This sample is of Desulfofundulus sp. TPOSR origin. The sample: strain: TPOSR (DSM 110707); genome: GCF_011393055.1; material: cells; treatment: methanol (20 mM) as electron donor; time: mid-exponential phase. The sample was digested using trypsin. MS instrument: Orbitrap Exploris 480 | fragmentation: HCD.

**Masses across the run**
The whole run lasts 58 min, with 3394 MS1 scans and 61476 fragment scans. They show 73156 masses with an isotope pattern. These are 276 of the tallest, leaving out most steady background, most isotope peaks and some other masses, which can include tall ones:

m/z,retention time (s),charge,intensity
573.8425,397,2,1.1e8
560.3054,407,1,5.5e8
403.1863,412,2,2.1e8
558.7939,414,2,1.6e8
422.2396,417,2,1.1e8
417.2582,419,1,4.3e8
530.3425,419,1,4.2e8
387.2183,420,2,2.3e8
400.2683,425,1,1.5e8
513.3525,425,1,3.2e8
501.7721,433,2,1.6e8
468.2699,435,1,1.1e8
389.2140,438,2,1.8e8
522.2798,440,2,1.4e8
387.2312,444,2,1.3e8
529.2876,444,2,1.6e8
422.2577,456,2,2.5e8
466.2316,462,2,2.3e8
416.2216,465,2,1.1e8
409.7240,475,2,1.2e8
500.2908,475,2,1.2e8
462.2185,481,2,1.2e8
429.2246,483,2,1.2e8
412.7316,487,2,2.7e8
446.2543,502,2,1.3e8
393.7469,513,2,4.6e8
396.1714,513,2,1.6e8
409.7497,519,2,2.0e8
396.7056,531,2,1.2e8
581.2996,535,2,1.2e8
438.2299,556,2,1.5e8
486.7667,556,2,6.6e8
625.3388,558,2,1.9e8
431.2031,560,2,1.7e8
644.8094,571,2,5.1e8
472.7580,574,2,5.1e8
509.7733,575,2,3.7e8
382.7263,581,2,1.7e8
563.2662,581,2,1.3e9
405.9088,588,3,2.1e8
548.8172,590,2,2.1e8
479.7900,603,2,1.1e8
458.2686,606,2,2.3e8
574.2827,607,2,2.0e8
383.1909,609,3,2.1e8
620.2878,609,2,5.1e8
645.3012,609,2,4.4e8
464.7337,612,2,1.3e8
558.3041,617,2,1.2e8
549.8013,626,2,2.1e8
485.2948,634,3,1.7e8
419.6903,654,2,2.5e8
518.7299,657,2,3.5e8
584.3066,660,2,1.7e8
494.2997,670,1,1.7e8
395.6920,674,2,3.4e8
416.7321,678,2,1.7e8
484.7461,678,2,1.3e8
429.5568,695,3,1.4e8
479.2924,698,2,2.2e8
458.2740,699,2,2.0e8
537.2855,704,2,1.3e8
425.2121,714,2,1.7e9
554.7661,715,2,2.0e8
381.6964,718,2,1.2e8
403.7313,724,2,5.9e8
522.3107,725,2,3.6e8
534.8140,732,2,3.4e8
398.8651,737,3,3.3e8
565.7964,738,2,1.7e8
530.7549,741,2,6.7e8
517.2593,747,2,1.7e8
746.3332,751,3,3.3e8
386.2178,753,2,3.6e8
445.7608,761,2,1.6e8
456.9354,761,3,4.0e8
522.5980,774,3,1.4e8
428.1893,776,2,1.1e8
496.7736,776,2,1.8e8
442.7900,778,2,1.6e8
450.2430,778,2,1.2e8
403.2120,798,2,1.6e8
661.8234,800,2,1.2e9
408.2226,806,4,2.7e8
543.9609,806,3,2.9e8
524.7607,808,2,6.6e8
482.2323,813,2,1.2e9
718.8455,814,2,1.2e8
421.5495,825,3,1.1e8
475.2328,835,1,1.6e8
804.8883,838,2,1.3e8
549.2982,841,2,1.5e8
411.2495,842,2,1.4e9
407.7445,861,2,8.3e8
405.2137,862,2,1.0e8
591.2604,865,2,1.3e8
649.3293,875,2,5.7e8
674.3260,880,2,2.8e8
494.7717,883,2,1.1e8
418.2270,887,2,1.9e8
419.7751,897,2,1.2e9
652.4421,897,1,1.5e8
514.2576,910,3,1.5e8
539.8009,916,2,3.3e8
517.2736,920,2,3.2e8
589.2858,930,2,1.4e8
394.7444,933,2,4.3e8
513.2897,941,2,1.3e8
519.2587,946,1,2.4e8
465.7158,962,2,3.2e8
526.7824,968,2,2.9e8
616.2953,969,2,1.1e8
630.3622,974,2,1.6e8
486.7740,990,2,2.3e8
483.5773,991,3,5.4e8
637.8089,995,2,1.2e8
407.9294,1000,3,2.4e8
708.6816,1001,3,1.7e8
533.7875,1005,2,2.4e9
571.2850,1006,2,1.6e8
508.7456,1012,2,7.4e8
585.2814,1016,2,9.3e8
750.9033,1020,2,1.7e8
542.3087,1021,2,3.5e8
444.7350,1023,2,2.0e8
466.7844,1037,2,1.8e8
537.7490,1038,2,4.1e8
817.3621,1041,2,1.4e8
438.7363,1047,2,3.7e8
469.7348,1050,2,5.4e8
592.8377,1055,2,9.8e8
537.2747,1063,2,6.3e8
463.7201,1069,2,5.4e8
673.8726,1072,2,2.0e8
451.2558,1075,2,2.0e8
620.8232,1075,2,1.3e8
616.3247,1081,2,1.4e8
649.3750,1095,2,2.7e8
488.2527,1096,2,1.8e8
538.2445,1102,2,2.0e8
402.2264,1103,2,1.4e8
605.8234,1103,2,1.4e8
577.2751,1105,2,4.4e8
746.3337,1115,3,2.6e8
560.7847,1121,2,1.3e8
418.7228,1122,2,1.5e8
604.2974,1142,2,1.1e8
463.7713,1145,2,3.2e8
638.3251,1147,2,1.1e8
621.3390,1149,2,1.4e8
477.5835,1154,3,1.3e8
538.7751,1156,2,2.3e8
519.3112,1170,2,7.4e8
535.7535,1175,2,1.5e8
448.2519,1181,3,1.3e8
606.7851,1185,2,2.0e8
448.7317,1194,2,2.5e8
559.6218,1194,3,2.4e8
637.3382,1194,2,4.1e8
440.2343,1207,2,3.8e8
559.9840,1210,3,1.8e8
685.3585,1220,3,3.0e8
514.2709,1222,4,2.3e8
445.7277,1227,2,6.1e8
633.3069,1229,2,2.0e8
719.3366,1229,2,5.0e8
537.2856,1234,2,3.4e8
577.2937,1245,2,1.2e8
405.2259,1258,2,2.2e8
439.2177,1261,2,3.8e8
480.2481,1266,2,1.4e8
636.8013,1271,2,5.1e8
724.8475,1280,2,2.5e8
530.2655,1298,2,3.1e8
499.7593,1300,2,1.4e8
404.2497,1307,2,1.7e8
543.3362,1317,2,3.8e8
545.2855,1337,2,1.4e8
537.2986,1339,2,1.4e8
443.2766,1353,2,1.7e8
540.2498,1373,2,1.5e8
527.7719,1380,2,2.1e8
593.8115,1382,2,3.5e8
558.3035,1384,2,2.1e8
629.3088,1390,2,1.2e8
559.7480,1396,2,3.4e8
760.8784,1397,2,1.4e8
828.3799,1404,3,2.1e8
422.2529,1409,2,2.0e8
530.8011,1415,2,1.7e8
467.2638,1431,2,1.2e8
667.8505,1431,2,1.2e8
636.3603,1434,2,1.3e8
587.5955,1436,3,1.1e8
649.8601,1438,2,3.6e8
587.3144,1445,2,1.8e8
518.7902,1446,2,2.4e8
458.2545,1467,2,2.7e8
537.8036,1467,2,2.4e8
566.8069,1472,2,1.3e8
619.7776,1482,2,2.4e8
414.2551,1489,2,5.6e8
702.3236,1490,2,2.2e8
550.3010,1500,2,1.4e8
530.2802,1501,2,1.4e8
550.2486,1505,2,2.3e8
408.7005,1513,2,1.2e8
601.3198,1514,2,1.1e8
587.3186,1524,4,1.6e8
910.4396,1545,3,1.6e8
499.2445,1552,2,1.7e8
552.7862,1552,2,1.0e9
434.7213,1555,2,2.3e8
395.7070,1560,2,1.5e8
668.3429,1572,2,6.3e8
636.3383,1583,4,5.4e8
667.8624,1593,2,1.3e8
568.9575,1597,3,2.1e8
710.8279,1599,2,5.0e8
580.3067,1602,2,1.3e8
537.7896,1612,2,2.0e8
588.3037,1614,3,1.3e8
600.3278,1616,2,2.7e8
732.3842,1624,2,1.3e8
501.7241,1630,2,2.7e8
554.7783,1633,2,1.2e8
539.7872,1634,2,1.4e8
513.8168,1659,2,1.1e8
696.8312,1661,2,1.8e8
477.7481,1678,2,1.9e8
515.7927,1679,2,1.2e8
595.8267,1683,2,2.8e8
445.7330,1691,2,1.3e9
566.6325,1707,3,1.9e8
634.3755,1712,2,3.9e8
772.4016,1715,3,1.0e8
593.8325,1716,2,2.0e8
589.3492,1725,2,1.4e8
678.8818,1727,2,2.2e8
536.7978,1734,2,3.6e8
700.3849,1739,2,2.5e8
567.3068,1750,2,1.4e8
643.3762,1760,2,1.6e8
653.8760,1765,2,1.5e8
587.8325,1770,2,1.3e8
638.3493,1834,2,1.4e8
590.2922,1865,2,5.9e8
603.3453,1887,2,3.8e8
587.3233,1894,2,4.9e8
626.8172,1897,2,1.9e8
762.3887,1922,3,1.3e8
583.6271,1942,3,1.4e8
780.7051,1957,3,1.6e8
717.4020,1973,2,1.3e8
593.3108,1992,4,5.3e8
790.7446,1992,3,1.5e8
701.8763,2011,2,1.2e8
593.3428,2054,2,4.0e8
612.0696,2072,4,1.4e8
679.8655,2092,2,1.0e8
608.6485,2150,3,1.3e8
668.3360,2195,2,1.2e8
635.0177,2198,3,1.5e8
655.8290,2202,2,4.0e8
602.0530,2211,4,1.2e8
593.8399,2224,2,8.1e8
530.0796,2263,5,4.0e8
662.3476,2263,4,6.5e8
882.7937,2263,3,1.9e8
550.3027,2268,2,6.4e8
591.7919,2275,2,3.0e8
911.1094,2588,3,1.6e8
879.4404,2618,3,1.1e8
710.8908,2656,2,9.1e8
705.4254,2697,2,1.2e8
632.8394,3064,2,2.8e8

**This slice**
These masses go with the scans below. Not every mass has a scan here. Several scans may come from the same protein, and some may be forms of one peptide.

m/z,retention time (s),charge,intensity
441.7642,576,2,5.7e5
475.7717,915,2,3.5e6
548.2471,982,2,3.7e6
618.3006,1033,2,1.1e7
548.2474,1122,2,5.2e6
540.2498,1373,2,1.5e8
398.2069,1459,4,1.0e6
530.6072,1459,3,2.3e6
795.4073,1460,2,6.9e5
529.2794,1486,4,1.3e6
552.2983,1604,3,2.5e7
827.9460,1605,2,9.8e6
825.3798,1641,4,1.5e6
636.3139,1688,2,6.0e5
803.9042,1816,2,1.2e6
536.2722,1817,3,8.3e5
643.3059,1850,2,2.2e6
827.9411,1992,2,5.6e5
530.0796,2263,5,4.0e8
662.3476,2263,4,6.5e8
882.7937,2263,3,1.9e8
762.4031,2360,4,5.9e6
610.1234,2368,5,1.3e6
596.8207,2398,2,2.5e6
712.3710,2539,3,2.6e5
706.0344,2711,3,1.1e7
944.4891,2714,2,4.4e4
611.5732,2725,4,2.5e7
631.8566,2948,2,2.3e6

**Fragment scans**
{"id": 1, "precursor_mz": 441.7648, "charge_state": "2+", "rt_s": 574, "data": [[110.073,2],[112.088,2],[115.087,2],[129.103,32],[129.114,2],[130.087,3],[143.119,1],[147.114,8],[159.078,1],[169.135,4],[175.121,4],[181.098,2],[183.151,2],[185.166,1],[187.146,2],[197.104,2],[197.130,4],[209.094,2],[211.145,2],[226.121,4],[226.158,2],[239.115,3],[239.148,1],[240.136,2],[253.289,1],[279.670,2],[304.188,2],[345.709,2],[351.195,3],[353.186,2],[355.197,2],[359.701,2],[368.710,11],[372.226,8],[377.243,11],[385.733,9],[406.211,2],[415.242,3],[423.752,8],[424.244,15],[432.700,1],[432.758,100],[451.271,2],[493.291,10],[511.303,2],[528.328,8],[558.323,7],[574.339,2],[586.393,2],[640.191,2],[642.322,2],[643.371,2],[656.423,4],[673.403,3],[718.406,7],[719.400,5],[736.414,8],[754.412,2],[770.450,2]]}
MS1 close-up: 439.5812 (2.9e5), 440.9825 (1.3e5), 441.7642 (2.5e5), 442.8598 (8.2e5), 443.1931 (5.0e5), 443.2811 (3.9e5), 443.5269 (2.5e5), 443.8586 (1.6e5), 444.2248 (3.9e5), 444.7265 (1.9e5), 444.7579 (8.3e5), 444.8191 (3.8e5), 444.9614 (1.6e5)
Best candidate: EPKRPQK
Certainty: 98%
Peak labels:
112.088 → imm. R-NH3
129.103 → y1-H2O
129.114 → imm. R
130.087 → y1-NH3
147.114 → y1
209.094 → b2-H2O
226.121 → internal-PQ
226.158 → internal-PK
355.197 → b3
359.701 → b6-H2O^2+
368.710 → b6^2+
372.226 → y3
377.243 → y6^2+
432.758 → prec-H2O^2+
493.291 → b4-H2O
511.303 → b4
528.328 → y4
656.423 → y5
718.406 → b6-H2O
736.414 → b6

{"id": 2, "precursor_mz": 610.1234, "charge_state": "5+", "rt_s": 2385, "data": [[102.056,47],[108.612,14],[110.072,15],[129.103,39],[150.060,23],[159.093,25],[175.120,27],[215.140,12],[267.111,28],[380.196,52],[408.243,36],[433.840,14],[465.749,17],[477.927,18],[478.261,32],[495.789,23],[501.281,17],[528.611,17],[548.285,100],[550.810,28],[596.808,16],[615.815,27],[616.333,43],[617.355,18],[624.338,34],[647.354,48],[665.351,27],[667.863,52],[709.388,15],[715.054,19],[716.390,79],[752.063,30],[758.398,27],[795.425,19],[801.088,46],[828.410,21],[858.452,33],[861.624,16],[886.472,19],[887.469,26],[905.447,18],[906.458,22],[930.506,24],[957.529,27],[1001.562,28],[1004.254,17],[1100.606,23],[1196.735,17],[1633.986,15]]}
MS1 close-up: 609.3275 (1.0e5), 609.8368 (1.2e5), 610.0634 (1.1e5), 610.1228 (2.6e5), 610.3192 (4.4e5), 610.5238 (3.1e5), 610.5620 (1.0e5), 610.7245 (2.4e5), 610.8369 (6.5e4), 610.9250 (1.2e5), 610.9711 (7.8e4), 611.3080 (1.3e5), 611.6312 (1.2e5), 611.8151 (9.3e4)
Best candidate: HEIPAVEELEKGPWPSFVADAKQEALR
Certainty: 99%
Peak labels:
102.056 → imm. E
110.072 → imm. H
159.093 → imm. W
175.120 → y1
267.111 → b2
380.196 → b3
408.243 → y7^2+
465.749 → y8^2+
477.927 → y13^3+
478.261 → y13^3+ 13C
501.281 → y9^2+
548.285 → b5
550.810 → y10^2+
624.338 → y11^2+
647.354 → b6
667.863 → y12^2+
716.390 → y13^2+
758.398 → b7-H2O
886.472 → y16^2+
905.447 → b8
930.506 → y8
1100.606 → y10

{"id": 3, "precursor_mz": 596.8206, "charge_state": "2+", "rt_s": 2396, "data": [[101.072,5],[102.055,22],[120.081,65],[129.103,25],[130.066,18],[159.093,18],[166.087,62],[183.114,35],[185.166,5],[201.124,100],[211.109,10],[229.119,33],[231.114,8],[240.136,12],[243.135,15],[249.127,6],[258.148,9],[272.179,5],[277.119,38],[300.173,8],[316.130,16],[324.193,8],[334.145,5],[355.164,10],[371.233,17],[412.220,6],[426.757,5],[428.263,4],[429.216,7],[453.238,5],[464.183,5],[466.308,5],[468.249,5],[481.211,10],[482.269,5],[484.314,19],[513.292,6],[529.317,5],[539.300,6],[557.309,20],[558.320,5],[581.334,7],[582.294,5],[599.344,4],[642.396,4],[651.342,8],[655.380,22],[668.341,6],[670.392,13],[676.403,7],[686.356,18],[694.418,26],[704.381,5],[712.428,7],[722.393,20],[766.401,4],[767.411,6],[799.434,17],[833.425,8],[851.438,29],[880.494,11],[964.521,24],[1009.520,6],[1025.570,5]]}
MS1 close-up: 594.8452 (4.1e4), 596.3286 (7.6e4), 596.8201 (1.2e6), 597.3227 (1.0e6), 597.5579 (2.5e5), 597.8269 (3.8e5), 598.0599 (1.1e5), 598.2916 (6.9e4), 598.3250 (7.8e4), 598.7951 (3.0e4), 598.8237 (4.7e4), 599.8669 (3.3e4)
Best candidate: EVIEKIWEF
Certainty: 99%
Peak labels:
102.055 → a1
120.081 → imm. F
159.093 → imm. W
166.087 → y1
201.124 → a2
211.109 → b2-H2O
229.119 → b2
240.136 → internal-EK-H2O
243.135 → internal-IE
258.148 → internal-EK
277.119 → y2-H2O
300.173 → b5^2+
316.130 → internal-WE
324.193 → b3-H2O
371.233 → internal-IEK
429.216 → internal-IWE
453.238 → b4-H2O
481.211 → y3
484.314 → internal-IEKI
557.309 → internal-EKIW
581.334 → b5-H2O
599.344 → b5
694.418 → b6-H2O
704.381 → y5-H2O
712.428 → b6
722.393 → y5
833.425 → y6-H2O
851.438 → y6
880.494 → b7-H2O
964.521 → y7

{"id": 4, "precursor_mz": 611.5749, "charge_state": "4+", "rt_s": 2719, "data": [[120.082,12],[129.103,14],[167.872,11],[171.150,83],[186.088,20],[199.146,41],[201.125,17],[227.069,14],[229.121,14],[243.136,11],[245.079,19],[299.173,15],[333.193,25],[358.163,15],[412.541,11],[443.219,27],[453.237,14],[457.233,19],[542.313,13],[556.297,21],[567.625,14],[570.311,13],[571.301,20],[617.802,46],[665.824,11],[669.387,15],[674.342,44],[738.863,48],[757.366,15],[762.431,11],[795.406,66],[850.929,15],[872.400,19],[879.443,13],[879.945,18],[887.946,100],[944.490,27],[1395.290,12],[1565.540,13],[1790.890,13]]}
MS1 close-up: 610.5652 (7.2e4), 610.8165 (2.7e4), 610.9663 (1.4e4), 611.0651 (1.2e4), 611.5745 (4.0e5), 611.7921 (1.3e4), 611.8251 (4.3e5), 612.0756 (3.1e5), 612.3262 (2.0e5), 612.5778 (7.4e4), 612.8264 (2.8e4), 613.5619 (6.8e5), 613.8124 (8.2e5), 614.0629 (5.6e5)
Best candidate: VVEDLLGQLELSFKDGETHWK
Certainty: 99%
Peak labels:
120.082 → imm. F
129.103 → y1-H2O
171.150 → a2
186.088 → internal-GQ
199.146 → b2
201.125 → internal-LS
227.069 → internal-ED-H2O
229.121 → internal-VE
243.136 → internal-LE
245.079 → internal-ED
299.173 → internal-LGQ
333.193 → y2
358.163 → internal-EDL
443.219 → b4
457.233 → internal-VEDL
556.297 → b5
571.301 → y4
617.802 → y10^2+
665.824 → y11-NH3^2+
669.387 → b6
674.342 → y11^2+
738.863 → y12^2+
757.366 → y6
795.406 → y13^2+
850.929 → y14-NH3^2+
872.400 → y7
879.443 → y15-NH3^2+
879.945 → y15-NH3^2+ 13C
887.946 → y15^2+
944.490 → y16^2+

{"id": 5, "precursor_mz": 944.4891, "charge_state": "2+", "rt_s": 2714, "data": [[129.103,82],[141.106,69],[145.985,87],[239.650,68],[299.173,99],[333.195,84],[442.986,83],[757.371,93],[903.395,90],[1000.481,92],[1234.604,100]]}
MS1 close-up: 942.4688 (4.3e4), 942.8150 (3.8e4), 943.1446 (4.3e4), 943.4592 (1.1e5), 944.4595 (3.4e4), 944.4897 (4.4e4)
Best candidate: LGQLELSFKDGETHWK
Certainty: 90%
Peak labels:
129.103 → y1-H2O
299.173 → b3
333.195 → y2
757.371 → y6
1000.481 → y8
1234.604 → y10

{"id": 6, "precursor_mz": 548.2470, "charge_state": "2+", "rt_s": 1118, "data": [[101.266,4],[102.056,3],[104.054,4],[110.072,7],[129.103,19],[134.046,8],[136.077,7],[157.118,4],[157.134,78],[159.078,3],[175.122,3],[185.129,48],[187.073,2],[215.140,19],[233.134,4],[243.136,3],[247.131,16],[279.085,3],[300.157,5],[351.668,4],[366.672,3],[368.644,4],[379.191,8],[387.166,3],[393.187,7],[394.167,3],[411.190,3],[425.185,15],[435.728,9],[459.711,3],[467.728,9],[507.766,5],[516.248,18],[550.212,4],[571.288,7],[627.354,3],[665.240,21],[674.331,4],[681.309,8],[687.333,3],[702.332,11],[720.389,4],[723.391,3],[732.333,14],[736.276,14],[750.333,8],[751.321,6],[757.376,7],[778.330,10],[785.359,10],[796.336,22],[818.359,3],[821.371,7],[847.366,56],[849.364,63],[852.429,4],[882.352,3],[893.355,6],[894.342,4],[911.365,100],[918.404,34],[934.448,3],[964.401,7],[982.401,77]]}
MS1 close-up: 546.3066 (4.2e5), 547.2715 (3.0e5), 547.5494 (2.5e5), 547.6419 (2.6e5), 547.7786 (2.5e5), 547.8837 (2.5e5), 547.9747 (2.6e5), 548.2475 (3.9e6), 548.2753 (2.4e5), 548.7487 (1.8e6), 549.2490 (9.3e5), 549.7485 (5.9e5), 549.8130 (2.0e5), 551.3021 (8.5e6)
Best candidate: LADDRMM[Oxidation]ID
Certainty: 99%
Peak labels:
104.054 → imm. M
134.046 → y1
157.134 → a2
159.078 → internal-AD-CO
185.129 → b2
187.073 → internal-AD
247.131 → y2
279.085 → internal-MM[Oxidation]
300.157 → b3
351.668 → b6^2+
387.166 → internal-DDR
394.167 → y3
425.185 → b7^2+
516.248 → prec-CH4SO^2+
550.212 → internal-DRMM[Oxidation]
571.288 → b5
674.331 → a6
681.309 → y5
702.332 → b6
732.333 → y6-CH4SO
778.330 → y6-H2O
796.336 → y6
821.371 → a7
847.366 → y7-CH4SO
849.364 → b7
893.355 → y7-H2O
894.342 → y7-NH3
911.365 → y7
918.404 → y8-CH4SO
982.401 → y8

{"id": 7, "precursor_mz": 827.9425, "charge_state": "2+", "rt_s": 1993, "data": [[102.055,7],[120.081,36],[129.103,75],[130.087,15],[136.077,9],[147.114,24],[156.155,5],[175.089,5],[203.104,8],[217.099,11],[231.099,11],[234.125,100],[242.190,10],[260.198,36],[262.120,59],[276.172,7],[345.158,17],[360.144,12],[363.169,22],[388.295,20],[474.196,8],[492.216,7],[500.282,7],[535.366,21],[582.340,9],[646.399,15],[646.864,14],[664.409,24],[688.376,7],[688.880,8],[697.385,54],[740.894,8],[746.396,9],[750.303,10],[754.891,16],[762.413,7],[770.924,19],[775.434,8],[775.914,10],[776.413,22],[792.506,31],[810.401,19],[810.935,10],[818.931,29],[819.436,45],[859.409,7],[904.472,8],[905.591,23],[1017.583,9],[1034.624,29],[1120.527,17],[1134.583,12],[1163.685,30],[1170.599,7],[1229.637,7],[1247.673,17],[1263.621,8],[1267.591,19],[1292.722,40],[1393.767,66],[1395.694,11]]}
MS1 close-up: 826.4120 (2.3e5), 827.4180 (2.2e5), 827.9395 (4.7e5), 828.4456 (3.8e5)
Best candidate: NFTEEELKEFKIK
Certainty: 99%
Peak labels:
102.055 → imm. E
120.081 → imm. F
129.103 → y1-H2O
130.087 → y1-NH3
147.114 → y1
203.104 → internal-TE-CO
231.099 → internal-TE
234.125 → a2
242.190 → y2-H2O
260.198 → y2
262.120 → b2
276.172 → internal-FK
345.158 → b3-H2O
360.144 → internal-TEE
363.169 → b3
388.295 → y3
492.216 → b4
535.366 → y4
582.340 → y9^2+
646.399 → y5-H2O
646.864 → y10^2+
664.409 → y5
688.376 → y11-H2O^2+
688.880 → y11-NH3^2+
697.385 → y11^2+
750.303 → b6
754.891 → b12^2+
762.413 → y12-NH3^2+
770.924 → y12^2+
792.506 → y6
819.436 → prec-NH3^2+
905.591 → y7
1120.527 → b9
1163.685 → y9
1267.591 → b10
1292.722 → y10
1393.767 → y11
1395.694 → b11

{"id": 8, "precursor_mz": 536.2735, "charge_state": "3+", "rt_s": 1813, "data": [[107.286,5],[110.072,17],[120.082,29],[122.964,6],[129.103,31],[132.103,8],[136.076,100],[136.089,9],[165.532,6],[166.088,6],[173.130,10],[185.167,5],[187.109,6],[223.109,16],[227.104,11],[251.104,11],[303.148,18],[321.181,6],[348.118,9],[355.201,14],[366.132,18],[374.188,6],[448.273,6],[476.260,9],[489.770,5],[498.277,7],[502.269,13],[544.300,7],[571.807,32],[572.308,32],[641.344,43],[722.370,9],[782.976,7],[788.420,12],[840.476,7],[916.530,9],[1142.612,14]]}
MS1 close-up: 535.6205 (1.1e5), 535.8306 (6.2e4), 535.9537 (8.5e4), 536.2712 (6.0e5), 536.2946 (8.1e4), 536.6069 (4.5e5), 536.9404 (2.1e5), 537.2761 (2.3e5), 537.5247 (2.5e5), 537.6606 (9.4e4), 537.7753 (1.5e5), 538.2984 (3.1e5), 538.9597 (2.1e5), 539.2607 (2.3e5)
Best candidate: YSDVPEKFPGIAHF
Certainty: 99%
Peak labels:
110.072 → imm. H
120.082 → imm. F
136.076 → imm. Y
166.088 → y1
223.109 → a2
227.104 → internal-PE
251.104 → b2
303.148 → y2
321.181 → y6^2+
348.118 → b3-H2O
355.201 → internal-PEK
366.132 → b3
374.188 → y3
502.269 → internal-PEKF
544.300 → y5
571.807 → y10^2+
572.308 → y10^2+ 13C
641.344 → y6
722.370 → y13^2+
788.420 → y7
1142.612 → y10

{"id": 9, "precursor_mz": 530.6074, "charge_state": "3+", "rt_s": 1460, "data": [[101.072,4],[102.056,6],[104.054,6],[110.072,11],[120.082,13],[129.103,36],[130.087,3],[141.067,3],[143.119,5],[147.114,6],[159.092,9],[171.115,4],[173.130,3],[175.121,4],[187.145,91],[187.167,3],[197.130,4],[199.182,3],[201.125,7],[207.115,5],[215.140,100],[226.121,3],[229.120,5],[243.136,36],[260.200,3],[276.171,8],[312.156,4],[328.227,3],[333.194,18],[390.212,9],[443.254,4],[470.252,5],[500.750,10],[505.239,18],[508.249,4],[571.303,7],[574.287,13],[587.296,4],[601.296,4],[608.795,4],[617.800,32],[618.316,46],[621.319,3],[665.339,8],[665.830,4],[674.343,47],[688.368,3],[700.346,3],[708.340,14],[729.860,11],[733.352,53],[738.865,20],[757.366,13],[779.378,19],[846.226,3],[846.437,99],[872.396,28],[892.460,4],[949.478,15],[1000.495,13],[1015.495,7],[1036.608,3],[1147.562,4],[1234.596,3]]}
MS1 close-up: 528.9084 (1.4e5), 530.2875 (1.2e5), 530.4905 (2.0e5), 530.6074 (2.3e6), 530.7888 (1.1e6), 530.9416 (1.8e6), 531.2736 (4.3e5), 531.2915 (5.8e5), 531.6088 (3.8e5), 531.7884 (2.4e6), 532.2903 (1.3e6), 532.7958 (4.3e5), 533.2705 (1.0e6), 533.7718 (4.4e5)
Relative to scan 5, this peptide measures about 298.16 Da lighter. Shared peaks include scan 5's y2, y6, y8 and y10.
Best candidate: LELSFKDGETHWK
Certainty: 99%
Peak labels:
102.056 → imm. E
110.072 → imm. H
120.082 → imm. F
129.103 → y1-H2O
130.087 → y1-NH3
147.114 → y1
159.092 → imm. W
173.130 → internal-LS-CO
201.125 → internal-LS
215.140 → a2
243.136 → b2
276.171 → internal-FK
328.227 → a3
333.194 → y2
443.254 → b4
470.252 → y3
500.750 → y8^2+
571.303 → y4
574.287 → y9^2+
608.795 → y10-H2O^2+
617.800 → y10^2+
665.339 → y11-H2O^2+
665.830 → y11-NH3^2+
674.343 → y11^2+
700.346 → y5
729.860 → y12-H2O^2+
738.865 → y12^2+
757.366 → y6
872.396 → y7
1000.495 → y8
1147.562 → y9
1234.596 → y10

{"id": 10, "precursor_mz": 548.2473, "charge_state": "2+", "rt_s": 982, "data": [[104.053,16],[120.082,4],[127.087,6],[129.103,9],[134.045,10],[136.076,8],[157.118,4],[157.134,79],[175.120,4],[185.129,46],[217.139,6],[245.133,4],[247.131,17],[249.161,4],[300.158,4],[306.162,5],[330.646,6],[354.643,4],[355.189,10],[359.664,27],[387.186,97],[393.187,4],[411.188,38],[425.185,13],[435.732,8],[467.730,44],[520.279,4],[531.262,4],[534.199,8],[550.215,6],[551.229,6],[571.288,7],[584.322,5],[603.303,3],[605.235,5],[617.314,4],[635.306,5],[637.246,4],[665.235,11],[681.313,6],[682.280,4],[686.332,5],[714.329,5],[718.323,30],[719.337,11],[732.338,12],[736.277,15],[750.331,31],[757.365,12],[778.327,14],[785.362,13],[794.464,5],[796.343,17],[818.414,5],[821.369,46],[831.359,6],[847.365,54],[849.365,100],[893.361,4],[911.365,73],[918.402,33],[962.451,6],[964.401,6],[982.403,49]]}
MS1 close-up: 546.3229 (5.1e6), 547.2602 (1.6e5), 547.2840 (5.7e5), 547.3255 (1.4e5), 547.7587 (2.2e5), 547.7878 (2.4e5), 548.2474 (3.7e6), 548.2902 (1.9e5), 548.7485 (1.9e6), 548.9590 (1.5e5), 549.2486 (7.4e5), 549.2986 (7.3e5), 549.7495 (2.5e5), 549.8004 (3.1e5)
Same precursor as scan 6, but 2 min earlier. A modification may sit on another residue here, which would move the fragments between the two sites. Shared peaks include scan 6's b7, b7^2+, y1, y2, y5, y6, y7 and y8.
Best candidate: LADDRM[Oxidation]MID
Certainty: 99%
Peak labels:
104.053 → imm. M
134.045 → y1
157.134 → a2
185.129 → b2
217.139 → internal-MI-CO
245.133 → internal-MI
247.131 → y2
300.158 → b3
359.664 → b6^2+
425.185 → b7^2+
534.199 → internal-DDRM[Oxidation]
550.215 → internal-DRM[Oxidation]M
571.288 → b5
617.314 → y5-CH4SO
681.313 → y5
718.323 → b6
732.338 → y6-CH4SO
778.327 → y6-H2O
785.362 → b7-CH4SO
796.343 → y6
821.369 → a7
831.359 → b7-H2O
847.365 → y7-CH4SO
849.365 → b7
893.361 → y7-H2O
911.365 → y7
918.402 → y8-CH4SO
962.451 → b8
964.401 → y8-H2O
982.403 → y8

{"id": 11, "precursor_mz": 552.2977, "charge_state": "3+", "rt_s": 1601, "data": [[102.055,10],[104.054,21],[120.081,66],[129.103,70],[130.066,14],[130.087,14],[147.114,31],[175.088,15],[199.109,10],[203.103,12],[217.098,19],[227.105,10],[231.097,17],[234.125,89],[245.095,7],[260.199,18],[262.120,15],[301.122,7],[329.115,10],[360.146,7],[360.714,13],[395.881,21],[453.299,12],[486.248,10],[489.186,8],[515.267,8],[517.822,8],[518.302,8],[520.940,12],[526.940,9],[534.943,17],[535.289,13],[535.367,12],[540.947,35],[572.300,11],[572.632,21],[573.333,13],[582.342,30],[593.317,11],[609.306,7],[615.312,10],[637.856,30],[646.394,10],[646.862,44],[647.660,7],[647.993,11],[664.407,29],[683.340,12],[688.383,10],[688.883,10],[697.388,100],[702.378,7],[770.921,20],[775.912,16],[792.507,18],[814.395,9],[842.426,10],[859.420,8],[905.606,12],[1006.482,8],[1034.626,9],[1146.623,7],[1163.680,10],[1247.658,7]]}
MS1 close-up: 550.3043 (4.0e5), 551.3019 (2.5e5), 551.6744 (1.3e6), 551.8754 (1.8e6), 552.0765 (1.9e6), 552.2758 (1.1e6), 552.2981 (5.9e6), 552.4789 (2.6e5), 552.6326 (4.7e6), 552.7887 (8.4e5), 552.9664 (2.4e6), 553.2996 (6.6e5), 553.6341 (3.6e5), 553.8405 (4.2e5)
The same neutral mass as scan 7, in a different charge state, but 7 min earlier. Recurring here: that scan's y4, y5, y6, y9, y9^2+, y10^2+, y11^2+ and y12^2+.
Best candidate: NFTEEELKEFKIK
Certainty: 99%
Peak labels:
102.055 → imm. E
120.081 → imm. F
129.103 → y1-H2O
130.087 → y1-NH3
147.114 → y1
234.125 → a2
245.095 → b2-NH3
260.199 → y2
262.120 → b2
453.299 → y7^2+
489.186 → internal-TEEE
517.822 → y8^2+
518.302 → internal-LKEF
535.367 → y4
573.333 → y9-H2O^2+
582.342 → y9^2+
637.856 → y10-H2O^2+
646.394 → y5-H2O
646.862 → y10^2+
664.407 → y5
688.383 → y11-H2O^2+
688.883 → y11-H2O^2+ 13C
697.388 → y11^2+
770.921 → y12^2+
792.507 → y6
1034.626 → y8
1163.680 → y9

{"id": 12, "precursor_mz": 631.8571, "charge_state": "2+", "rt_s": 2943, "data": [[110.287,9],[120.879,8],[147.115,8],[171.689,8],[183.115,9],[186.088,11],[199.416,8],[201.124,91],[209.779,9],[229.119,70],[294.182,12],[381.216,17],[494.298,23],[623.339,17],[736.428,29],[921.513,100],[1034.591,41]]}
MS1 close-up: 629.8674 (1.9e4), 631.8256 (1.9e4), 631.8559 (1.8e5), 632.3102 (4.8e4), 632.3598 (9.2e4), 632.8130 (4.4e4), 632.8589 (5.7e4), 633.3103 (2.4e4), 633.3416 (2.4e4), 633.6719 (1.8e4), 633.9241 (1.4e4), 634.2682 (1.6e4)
Best candidate: DLLGQLELSFK
Certainty: 99%
Peak labels:
147.115 → y1
186.088 → internal-GQ
201.124 → a2
229.119 → b2
294.182 → y2
381.216 → y3
494.298 → y4
623.339 → y5
736.428 → y6
921.513 → y8
1034.591 → y9

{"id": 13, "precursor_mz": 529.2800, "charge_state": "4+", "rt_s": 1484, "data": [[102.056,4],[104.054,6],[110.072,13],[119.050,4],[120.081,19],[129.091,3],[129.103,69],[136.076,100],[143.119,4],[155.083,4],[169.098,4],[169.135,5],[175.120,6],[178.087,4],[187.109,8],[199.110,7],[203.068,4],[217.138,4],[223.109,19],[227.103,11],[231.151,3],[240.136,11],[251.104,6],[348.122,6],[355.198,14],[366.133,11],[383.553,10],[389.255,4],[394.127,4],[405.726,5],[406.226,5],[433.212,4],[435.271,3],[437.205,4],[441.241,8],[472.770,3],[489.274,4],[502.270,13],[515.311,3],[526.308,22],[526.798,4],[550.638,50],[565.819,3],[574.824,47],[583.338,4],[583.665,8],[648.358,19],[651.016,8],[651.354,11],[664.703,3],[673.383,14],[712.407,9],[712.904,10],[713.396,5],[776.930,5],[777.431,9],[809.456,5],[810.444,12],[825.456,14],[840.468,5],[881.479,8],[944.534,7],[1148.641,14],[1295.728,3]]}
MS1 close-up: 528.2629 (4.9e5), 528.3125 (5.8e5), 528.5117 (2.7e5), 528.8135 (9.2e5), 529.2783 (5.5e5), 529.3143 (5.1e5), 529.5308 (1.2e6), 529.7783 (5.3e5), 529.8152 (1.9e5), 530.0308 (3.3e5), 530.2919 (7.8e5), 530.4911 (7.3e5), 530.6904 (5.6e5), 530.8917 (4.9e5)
Against scan 8, the neutral mass is about 507.29 Da heavier. Recurring here: that scan's b2 and b3. Moved by the same mass, divided by the ion's charge: that scan's y1 to 673.383 (y5 here), y2 to 810.444 (y6 here), y3 to 881.479 (y7 here), y6 to 1148.641 (y10 here), y6^2+ to 574.824 (y10^2+ here).
Best candidate: YSDVPEKFPGIAHFHTIR
Certainty: 99%
Peak labels:
102.056 → imm. E
110.072 → imm. H
120.081 → imm. F
136.076 → imm. Y
155.083 → internal-PG
175.120 → y1
199.110 → internal-PE-CO
203.068 → internal-SD
223.109 → a2
227.103 → internal-PE
251.104 → b2
348.122 → b3-H2O
355.198 → internal-PEK
366.133 → b3
383.553 → y10^3+
389.255 → y3
405.726 → y6^2+
441.241 → y7^2+
489.274 → y8-NH3^2+
502.270 → internal-PEKF
526.308 → y4
550.638 → y14^3+
565.819 → y10-H2O^2+
574.824 → y10^2+
583.665 → y15^3+
648.358 → y11^2+
651.016 → y17^3+
651.354 → y17^3+ 13C
673.383 → y5
712.407 → y12^2+
712.904 → y12^2+ 13C
776.930 → y13^2+
810.444 → y6
825.456 → y14^2+
881.479 → y7
1148.641 → y10

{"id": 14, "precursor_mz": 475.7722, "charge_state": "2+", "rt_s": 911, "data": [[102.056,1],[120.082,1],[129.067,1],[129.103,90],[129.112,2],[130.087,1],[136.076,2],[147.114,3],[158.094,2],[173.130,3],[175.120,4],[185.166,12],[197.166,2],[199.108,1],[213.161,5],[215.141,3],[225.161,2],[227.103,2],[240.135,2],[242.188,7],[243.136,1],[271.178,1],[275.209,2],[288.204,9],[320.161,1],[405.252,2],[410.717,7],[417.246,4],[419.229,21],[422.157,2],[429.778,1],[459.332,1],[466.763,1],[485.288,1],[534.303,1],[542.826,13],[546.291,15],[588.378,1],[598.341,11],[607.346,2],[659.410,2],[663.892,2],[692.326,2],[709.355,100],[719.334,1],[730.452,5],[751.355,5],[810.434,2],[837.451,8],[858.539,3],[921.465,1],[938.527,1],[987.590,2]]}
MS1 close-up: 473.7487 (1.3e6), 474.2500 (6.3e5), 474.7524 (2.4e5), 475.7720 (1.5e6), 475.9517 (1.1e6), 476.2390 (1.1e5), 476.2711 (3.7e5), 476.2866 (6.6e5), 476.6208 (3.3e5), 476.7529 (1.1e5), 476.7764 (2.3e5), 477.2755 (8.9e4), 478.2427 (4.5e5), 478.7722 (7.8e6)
Best candidate: LKYEELR
Certainty: 99%
Peak labels:
102.056 → imm. E
129.112 → imm. R
136.076 → imm. Y
158.094 → y1-NH3
175.120 → y1
215.141 → internal-EL-CO
225.161 → b2-NH3
242.188 → b2
243.136 → internal-EL
271.178 → y2-NH3
288.204 → y2
405.252 → b3
410.717 → y6-NH3^2+
417.246 → y3
419.229 → y6^2+
422.157 → internal-YEE
466.763 → prec-H2O^2+
546.291 → y4
692.326 → y5-NH3
709.355 → y5
837.451 → y6

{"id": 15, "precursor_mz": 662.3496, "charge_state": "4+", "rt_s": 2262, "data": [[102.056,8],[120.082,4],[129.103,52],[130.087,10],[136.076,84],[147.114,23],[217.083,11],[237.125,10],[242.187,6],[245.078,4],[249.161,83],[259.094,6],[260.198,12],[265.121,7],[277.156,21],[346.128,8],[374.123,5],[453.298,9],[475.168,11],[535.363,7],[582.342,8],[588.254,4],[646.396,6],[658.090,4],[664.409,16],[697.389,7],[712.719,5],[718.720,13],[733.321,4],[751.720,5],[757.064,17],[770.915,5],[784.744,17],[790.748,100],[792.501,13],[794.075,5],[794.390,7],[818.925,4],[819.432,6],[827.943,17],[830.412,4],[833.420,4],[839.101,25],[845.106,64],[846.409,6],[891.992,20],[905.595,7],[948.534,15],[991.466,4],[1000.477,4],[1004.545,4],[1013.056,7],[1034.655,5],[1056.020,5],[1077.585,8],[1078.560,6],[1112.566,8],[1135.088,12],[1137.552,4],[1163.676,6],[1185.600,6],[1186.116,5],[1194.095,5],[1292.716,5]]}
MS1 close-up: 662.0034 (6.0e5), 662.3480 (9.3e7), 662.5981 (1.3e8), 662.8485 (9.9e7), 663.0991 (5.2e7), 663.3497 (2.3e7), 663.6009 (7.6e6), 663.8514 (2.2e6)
Compared with scan 11, this peptide measures about 991.50 Da heavier. Recurring here: scan 11's y4, y5, y6, y7^2+, y9, y9^2+, y11^2+ and y12^2+.
Best candidate: IYTDEELKNFTEEELKEFKIK
Certainty: 99%
Peak labels:
102.056 → imm. E
120.082 → imm. F
129.103 → y1-H2O
130.087 → y1-NH3
136.076 → imm. Y
147.114 → y1
217.083 → internal-TD
237.125 → internal-YT-CO
242.187 → y2-H2O
245.078 → internal-DE
249.161 → a2
259.094 → internal-EE
260.198 → y2
265.121 → internal-YT
277.156 → b2
346.128 → internal-TDE
374.123 → internal-DEE
453.298 → y7^2+
475.168 → internal-TDEE
535.363 → y4
582.342 → y9^2+
646.396 → y5-H2O
658.090 → prec-NH3^4+
664.409 → y5
697.389 → y11^2+
718.720 → y17^3+
757.064 → y18^3+
770.915 → y12^2+
790.748 → y19^3+
792.501 → y6
819.432 → y13-NH3^2+
827.943 → y13^2+
845.106 → y20^3+
891.992 → y14^2+
905.595 → y7
948.534 → y15^2+
1004.545 → y16-NH3^2+
1013.056 → y16^2+
1077.585 → y17^2+
1135.088 → y18^2+
1163.676 → y9
1194.095 → b19^2+
1292.716 → y10

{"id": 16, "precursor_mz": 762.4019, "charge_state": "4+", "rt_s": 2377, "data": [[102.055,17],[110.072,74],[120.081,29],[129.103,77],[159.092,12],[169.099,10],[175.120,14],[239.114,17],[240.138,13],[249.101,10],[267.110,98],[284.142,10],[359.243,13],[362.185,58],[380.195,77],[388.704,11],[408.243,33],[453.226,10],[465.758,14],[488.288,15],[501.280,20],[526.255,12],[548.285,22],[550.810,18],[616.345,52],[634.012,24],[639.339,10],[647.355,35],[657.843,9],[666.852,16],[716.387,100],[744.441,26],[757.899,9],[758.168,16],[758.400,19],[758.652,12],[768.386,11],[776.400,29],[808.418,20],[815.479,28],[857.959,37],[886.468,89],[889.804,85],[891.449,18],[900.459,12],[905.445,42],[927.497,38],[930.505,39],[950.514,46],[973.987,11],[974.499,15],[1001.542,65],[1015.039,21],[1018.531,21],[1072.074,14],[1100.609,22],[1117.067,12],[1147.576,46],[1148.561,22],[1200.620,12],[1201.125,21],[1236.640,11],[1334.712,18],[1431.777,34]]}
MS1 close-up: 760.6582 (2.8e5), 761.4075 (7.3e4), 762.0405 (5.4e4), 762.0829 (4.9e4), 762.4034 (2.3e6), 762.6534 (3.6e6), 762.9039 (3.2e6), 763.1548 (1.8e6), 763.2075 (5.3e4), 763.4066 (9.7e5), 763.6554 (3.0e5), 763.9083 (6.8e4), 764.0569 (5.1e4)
The same neutral mass as scan 2, at another charge and at about the same time. Shared peaks include scan 2's y7^2+, y8, y8^2+, y9^2+, y10, y10^2+, y13^2+ and y16^2+.
Best candidate: HEIPAVEELEKGPWPSFVADAKQEALR
Certainty: 99%
Peak labels:
102.055 → imm. E
110.072 → imm. H
120.081 → imm. F
159.092 → imm. W
169.099 → internal-PA
175.120 → y1
239.114 → a2
249.101 → b2-H2O
267.110 → b2
284.142 → internal-PW
359.243 → y3
362.185 → b3-H2O
380.195 → b3
388.704 → b7^2+
408.243 → y7^2+
453.226 → b8^2+
465.758 → y8^2+
488.288 → y4
501.280 → y9^2+
526.255 → internal-PAVEE
548.285 → b5
550.810 → y10^2+
616.345 → y5
634.012 → y17^3+
639.339 → internal-PAVEEL
647.355 → b6
657.843 → b12-H2O^2+
666.852 → b12^2+
716.387 → y13^2+
744.441 → y6
757.899 → prec-H2O^4+
768.386 → b21^3+
776.400 → b7
808.418 → b14^2+
815.479 → y7
857.959 → y15^2+
886.468 → y16^2+
889.804 → y24^3+
891.449 → b16-H2O^2+
900.459 → b16^2+
905.445 → b8
927.497 → y25^3+
930.505 → y8
950.514 → y17^2+
973.987 → b17^2+
1001.542 → y9
1015.039 → y18^2+
1018.531 → b9
1100.609 → y10
1147.576 → b10
1200.620 → y21^2+
1201.125 → y21^2+ 13C
1334.712 → y12
1431.777 → y13

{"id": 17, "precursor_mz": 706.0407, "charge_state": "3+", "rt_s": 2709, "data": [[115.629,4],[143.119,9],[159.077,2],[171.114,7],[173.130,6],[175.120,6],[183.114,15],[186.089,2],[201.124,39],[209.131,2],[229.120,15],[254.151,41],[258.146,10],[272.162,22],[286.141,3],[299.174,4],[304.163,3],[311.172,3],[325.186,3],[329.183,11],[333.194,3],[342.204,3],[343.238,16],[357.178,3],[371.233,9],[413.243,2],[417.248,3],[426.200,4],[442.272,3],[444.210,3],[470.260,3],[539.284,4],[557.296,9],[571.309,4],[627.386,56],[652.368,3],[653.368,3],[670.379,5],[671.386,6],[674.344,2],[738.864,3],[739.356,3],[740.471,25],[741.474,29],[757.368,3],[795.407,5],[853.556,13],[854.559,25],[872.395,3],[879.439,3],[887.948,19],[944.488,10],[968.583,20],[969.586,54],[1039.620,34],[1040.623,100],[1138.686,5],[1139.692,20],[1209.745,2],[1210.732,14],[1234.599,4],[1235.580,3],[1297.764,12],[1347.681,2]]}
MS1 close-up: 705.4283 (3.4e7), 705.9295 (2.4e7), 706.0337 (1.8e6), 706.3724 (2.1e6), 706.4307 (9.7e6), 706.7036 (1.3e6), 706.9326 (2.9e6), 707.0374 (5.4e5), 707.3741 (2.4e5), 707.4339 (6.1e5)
Against scan 5, the neutral mass is about 228.14 Da heavier. Shared peaks include that scan's y2, y6 and y10.
Best candidate: DLLGQLELSFKDGETHWK
Certainty: 90%
Peak labels:
201.124 → a2
229.120 → b2
333.194 → y2
342.204 → b3
674.344 → y11^2+
738.864 → y12^2+
739.356 → y6-H2O
757.368 → y6
795.407 → y13^2+
872.395 → y7
879.439 → y15-NH3^2+
887.948 → y15^2+
944.488 → y16^2+
1234.599 → y10
1347.681 → y11

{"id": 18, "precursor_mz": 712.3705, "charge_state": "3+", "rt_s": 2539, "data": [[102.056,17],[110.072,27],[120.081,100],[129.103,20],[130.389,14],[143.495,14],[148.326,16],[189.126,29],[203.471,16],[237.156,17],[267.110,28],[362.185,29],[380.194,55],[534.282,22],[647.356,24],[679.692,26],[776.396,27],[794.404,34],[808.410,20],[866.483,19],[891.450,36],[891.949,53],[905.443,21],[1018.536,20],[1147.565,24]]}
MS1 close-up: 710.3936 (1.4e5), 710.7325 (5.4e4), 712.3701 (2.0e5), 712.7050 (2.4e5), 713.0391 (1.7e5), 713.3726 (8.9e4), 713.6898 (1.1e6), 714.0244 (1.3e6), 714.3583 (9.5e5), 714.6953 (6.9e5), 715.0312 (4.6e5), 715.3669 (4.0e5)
Against scan 16, this peptide measures about 911.49 Da lighter. The peaks in common include scan 16's b2, b3, b6, b7, b8, b9, b10 and b14^2+. Moved by the same mass: that scan's y10 to 189.126 (y2 here).
Best candidate: HEIPAVEELEKGPWPSFVA
Certainty: 99%
Peak labels:
102.056 → imm. E
110.072 → imm. H
120.081 → imm. F
189.126 → y2
267.110 → b2
362.185 → b3-H2O
380.194 → b3
647.356 → b6
776.396 → b7
794.404 → y14^2+
808.410 → b14^2+
891.450 → b16-H2O^2+
891.949 → b16-NH3^2+
905.443 → b8
1018.536 → b9
1147.565 → b10

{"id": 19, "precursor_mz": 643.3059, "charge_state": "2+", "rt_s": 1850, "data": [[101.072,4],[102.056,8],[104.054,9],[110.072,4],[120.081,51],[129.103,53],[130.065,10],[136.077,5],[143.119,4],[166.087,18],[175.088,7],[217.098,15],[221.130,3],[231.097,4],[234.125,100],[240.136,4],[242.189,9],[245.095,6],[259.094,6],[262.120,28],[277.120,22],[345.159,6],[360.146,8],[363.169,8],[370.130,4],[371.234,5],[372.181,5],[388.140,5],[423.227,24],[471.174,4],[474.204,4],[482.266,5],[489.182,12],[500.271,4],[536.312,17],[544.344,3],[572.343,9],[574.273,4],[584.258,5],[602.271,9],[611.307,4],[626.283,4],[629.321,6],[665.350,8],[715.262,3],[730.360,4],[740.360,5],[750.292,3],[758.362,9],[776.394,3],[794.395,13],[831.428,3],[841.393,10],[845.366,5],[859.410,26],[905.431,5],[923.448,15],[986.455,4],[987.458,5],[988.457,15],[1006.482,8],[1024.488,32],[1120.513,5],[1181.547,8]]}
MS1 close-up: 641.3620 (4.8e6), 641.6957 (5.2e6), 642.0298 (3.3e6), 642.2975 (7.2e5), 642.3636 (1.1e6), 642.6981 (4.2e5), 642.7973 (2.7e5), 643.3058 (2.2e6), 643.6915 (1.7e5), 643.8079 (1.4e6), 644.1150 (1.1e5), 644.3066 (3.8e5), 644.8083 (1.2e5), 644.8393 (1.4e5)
Relative to scan 7, this peptide measures about 369.27 Da lighter. Shared peaks include scan 7's b2, b3, b6 and b9. Moved by the same mass: scan 7's y4 to 166.087 (y1 here), y6 to 423.227 (y3 here), y7 to 536.312 (y4 here), y9 to 794.395 (y6 here), y10 to 923.448 (y7 here).
Best candidate: NFTEEELKEF
Certainty: 99%
Peak labels:
102.056 → imm. E
120.081 → imm. F
166.087 → y1
231.097 → internal-TE
234.125 → a2
242.189 → internal-LK
245.095 → b2-NH3
259.094 → internal-EE
262.120 → b2
277.120 → y2-H2O
345.159 → b3-H2O
363.169 → b3
371.234 → internal-ELK
372.181 → internal-EEL
388.140 → internal-EEE
423.227 → y3
474.204 → b4-H2O
489.182 → internal-TEEE
500.271 → internal-EELK
536.312 → y4
665.350 → y5
750.292 → b6
776.394 → y6-H2O
794.395 → y6
845.366 → b7-H2O
905.431 → y7-H2O
923.448 → y7
1006.482 → y8-H2O
1024.488 → y8
1120.513 → b9

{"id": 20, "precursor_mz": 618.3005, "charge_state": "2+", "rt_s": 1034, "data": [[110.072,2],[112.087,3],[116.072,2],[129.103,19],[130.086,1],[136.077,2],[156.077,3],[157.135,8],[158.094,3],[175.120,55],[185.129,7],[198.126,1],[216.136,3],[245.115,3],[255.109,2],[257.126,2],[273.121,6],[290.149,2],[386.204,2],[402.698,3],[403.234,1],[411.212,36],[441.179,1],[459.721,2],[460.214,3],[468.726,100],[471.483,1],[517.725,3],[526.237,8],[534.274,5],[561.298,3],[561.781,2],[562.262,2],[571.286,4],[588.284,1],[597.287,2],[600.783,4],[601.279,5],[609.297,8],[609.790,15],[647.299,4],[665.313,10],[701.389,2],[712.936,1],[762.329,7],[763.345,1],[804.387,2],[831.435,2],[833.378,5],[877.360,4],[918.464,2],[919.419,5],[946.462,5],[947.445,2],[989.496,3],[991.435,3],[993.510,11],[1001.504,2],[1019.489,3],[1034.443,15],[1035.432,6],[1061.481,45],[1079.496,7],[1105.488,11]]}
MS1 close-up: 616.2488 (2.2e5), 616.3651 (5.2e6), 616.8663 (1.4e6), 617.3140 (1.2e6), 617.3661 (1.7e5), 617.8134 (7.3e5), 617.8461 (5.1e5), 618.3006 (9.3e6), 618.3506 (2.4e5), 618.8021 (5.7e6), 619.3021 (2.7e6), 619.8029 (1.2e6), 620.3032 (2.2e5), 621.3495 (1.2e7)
Compared with scan 6, this peptide measures about 140.11 Da heavier. Shared peaks include that scan's b2 and b5. Shifted by that mass: scan 6's y3 to 534.274 (y4 here).
Best candidate: LADDRMMIDR
Certainty: 99%
Peak labels:
112.087 → imm. R-NH3
157.135 → a2
158.094 → y1-NH3
175.120 → y1
185.129 → b2
273.121 → y2-NH3
290.149 → y2
386.204 → y3-NH3
402.698 → y6-NH3^2+
403.234 → y3
411.212 → y6^2+
459.721 → y7-H2O^2+
460.214 → y7-NH3^2+
468.726 → y7^2+
517.725 → y8-NH3^2+
526.237 → y8^2+
534.274 → y4
571.286 → b5
609.297 → prec-H2O^2+
609.790 → prec-NH3^2+
647.299 → y5-H2O
665.313 → y5
804.387 → y6-NH3
833.378 → b7
918.464 → a8
919.419 → y7-NH3
946.462 → b8
1034.443 → y8-NH3
1061.481 → b9
1105.488 → y9-NH3

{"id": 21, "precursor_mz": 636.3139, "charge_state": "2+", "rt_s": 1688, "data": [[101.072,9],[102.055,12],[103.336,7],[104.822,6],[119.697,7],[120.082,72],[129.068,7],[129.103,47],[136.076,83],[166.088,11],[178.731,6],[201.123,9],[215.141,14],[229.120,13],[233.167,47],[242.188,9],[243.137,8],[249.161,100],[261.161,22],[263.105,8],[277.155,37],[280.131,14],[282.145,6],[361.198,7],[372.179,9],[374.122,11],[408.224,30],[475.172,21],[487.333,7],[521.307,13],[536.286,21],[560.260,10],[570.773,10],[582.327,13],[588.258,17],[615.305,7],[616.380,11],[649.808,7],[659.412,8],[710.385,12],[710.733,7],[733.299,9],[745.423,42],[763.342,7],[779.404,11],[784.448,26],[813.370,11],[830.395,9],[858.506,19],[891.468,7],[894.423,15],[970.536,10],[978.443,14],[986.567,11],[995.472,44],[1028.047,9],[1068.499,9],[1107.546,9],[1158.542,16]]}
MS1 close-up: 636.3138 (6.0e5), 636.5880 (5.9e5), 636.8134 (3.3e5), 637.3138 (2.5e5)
Best candidate: IYTDEELKNF
Certainty: 99%
Peak labels:
102.055 → imm. E
120.082 → imm. F
136.076 → imm. Y
166.088 → y1
215.141 → internal-EL-CO
242.188 → internal-LK
243.137 → internal-EL
249.161 → a2
263.105 → y2-NH3
277.155 → b2
280.131 → y2
372.179 → internal-EEL
374.122 → internal-DEE
408.224 → y3
475.172 → internal-TDEE
521.307 → y4
570.773 → y9-H2O^2+
733.299 → b6-H2O
779.404 → y6
894.423 → y7
978.443 → y8-NH3
995.472 → y8
1158.542 → y9

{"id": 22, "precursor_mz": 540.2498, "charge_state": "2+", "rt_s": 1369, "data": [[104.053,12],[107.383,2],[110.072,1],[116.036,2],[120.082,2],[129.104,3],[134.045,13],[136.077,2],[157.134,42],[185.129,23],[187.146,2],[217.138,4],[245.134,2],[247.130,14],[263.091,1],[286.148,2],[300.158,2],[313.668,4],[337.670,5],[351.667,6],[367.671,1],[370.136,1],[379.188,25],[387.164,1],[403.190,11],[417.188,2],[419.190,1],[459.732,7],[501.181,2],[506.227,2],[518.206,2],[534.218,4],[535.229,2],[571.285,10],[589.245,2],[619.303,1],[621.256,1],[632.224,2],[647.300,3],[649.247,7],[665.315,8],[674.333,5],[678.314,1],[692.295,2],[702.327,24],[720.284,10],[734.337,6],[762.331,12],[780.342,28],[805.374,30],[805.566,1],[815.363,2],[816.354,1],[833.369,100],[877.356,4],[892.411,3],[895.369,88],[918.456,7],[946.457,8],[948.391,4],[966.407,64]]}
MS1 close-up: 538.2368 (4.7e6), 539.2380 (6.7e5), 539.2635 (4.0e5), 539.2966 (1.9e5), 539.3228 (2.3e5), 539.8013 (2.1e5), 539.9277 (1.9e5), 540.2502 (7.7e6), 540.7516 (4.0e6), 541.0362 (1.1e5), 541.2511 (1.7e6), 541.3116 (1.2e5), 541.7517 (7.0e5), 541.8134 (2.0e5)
Compared with scan 6, the neutral mass is about 15.99 Da lighter. Shared peaks include scan 6's b2, b3, b5, b6, b6^2+, y1 and y2. Moved by the same mass, divided by the ion's charge: that scan's b7 to 833.369, b7^2+ to 417.188, y5 to 665.315, y6 to 780.342, y7 to 895.369.
Best candidate: LADDRMMID
Certainty: 99%
Peak labels:
104.053 → imm. M
116.036 → y1-H2O
134.045 → y1
157.134 → a2
185.129 → b2
217.138 → internal-MI-CO
245.134 → internal-MI
247.130 → y2
263.091 → internal-MM
286.148 → b5^2+
300.158 → b3
351.667 → b6^2+
387.164 → internal-DDR
417.188 → b7^2+
419.190 → internal-RMM
518.206 → internal-DDRM
534.218 → internal-DRMM
571.285 → b5
647.300 → y5-H2O
665.315 → y5
674.333 → a6
702.327 → b6
762.331 → y6-H2O
780.342 → y6
805.374 → a7
815.363 → b7-H2O
833.369 → b7
877.356 → y7-H2O
895.369 → y7
918.456 → a8
946.457 → b8
948.391 → y8-H2O
966.407 → y8

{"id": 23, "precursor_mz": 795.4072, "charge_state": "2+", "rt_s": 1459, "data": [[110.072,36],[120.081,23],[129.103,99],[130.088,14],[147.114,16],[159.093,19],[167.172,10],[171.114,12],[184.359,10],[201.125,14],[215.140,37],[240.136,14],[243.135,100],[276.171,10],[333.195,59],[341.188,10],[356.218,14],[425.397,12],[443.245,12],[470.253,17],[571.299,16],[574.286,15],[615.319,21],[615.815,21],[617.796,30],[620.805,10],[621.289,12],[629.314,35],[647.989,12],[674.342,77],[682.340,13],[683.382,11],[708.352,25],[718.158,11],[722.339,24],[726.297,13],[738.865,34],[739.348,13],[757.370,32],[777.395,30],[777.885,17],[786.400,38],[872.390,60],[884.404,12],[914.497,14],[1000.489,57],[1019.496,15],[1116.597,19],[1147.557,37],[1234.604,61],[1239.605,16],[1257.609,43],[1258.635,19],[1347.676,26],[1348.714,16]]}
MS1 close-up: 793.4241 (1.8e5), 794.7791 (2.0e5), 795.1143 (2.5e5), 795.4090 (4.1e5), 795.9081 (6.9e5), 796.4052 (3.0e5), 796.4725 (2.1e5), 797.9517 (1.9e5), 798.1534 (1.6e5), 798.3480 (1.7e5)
Same neutral mass as scan 9, at another charge and at about the same time. Shared peaks include that scan's y7, y8, y9, y9^2+, y10, y10^2+, y11^2+ and y12^2+.
Best candidate: LELSFKDGETHWK
Certainty: 99%
Peak labels:
110.072 → imm. H
120.081 → imm. F
129.103 → y1-H2O
130.088 → y1-NH3
147.114 → y1
159.093 → imm. W
201.125 → internal-LS
215.140 → a2
243.135 → b2
276.171 → internal-FK
333.195 → y2
356.218 → b3
443.245 → b4
470.253 → y3
571.299 → y4
574.286 → y9^2+
617.796 → y10^2+
620.805 → b11-NH3^2+
629.314 → b11^2+
674.342 → y11^2+
682.340 → y5-H2O
722.339 → b12^2+
738.865 → y12^2+
739.348 → y6-H2O
757.370 → y6
786.400 → prec-H2O^2+
872.390 → y7
1000.489 → y8
1019.496 → b9
1147.557 → y9
1234.604 → y10
1239.605 → b11-H2O
1257.609 → b11
1347.676 → y11

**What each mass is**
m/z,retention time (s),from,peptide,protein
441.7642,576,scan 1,EPKRPQK,Dissimilatory sulfite reductase alpha subunit (A0A1M6D9M2)
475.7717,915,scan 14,LKYEELR,Dissimilatory sulfite reductase alpha subunit (A0A1M6D9M2)
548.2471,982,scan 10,LADDRM[Oxidation]MID,Dissimilatory sulfite reductase alpha subunit (A0A1M6D9M2)
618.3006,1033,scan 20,LADDRMMIDR,Dissimilatory sulfite reductase alpha subunit (A0A1M6D9M2)
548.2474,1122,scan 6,LADDRMM[Oxidation]ID,Dissimilatory sulfite reductase alpha subunit (A0A1M6D9M2)
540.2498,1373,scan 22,LADDRMMID,Dissimilatory sulfite reductase alpha subunit (A0A1M6D9M2)
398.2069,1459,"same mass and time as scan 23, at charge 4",LELSFKDGETHWK,Dissimilatory sulfite reductase alpha subunit (A0A1M6D9M2)
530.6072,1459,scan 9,LELSFKDGETHWK,Dissimilatory sulfite reductase alpha subunit (A0A1M6D9M2)
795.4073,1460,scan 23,LELSFKDGETHWK,Dissimilatory sulfite reductase alpha subunit (A0A1M6D9M2)
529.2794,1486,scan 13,YSDVPEKFPGIAHFHTIR,Dissimilatory sulfite reductase alpha subunit (A0A1M6D9M2)
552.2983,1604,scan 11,NFTEEELKEFKIK,Dissimilatory sulfite reductase alpha subunit (A0A1M6D9M2)
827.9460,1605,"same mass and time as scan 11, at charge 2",NFTEEELKEFKIK,Dissimilatory sulfite reductase alpha subunit (A0A1M6D9M2)
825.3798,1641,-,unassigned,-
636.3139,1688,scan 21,IYTDEELKNF,Dissimilatory sulfite reductase alpha subunit (A0A1M6D9M2)
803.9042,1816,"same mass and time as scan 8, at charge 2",YSDVPEKFPGIAHF,Dissimilatory sulfite reductase alpha subunit (A0A1M6D9M2)
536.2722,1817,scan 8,YSDVPEKFPGIAHF,Dissimilatory sulfite reductase alpha subunit (A0A1M6D9M2)
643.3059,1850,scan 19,NFTEEELKEF,Dissimilatory sulfite reductase alpha subunit (A0A1M6D9M2)
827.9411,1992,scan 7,NFTEEELKEFKIK,Dissimilatory sulfite reductase alpha subunit (A0A1M6D9M2)
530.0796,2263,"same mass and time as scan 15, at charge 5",IYTDEELKNFTEEELKEFKIK,Dissimilatory sulfite reductase alpha subunit (A0A1M6D9M2)
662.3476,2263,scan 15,IYTDEELKNFTEEELKEFKIK,Dissimilatory sulfite reductase alpha subunit (A0A1M6D9M2)
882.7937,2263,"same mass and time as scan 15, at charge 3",IYTDEELKNFTEEELKEFKIK,Dissimilatory sulfite reductase alpha subunit (A0A1M6D9M2)
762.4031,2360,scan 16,HEIPAVEELEKGPWPSFVADAKQEALR,Dissimilatory sulfite reductase alpha subunit (A0A1M6D9M2)
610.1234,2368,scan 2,HEIPAVEELEKGPWPSFVADAKQEALR,Dissimilatory sulfite reductase alpha subunit (A0A1M6D9M2)
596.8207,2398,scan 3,EVIEKIWEF,a variant or close relative of Dissimilatory sulfite reductase alpha subunit (A0A1M6D9M2)
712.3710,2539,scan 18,HEIPAVEELEKGPWPSFVA,Dissimilatory sulfite reductase alpha subunit (A0A1M6D9M2)
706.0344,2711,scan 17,DLLGQLELSFKDGETHWK,Dissimilatory sulfite reductase alpha subunit (A0A1M6D9M2)
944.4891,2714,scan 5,LGQLELSFKDGETHWK,Dissimilatory sulfite reductase alpha subunit (A0A1M6D9M2)
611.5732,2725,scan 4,VVEDLLGQLELSFKDGETHWK,Dissimilatory sulfite reductase alpha subunit (A0A1M6D9M2)
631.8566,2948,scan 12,DLLGQLELSFK,Dissimilatory sulfite reductase alpha subunit (A0A1M6D9M2)

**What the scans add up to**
- Scans 1, 2, 3, 4, 5, 6, 7, 8, 9, 10, 11, 12, 13, 14, 15, 16, 17, 18, 19, 20, 21, 22 and 23: 18 peptides of Dissimilatory sulfite reductase alpha subunit (SAMN02745219_00872, A0A1M6D9M2, Desulfofundulus thermosubterraneus) or of its close relatives.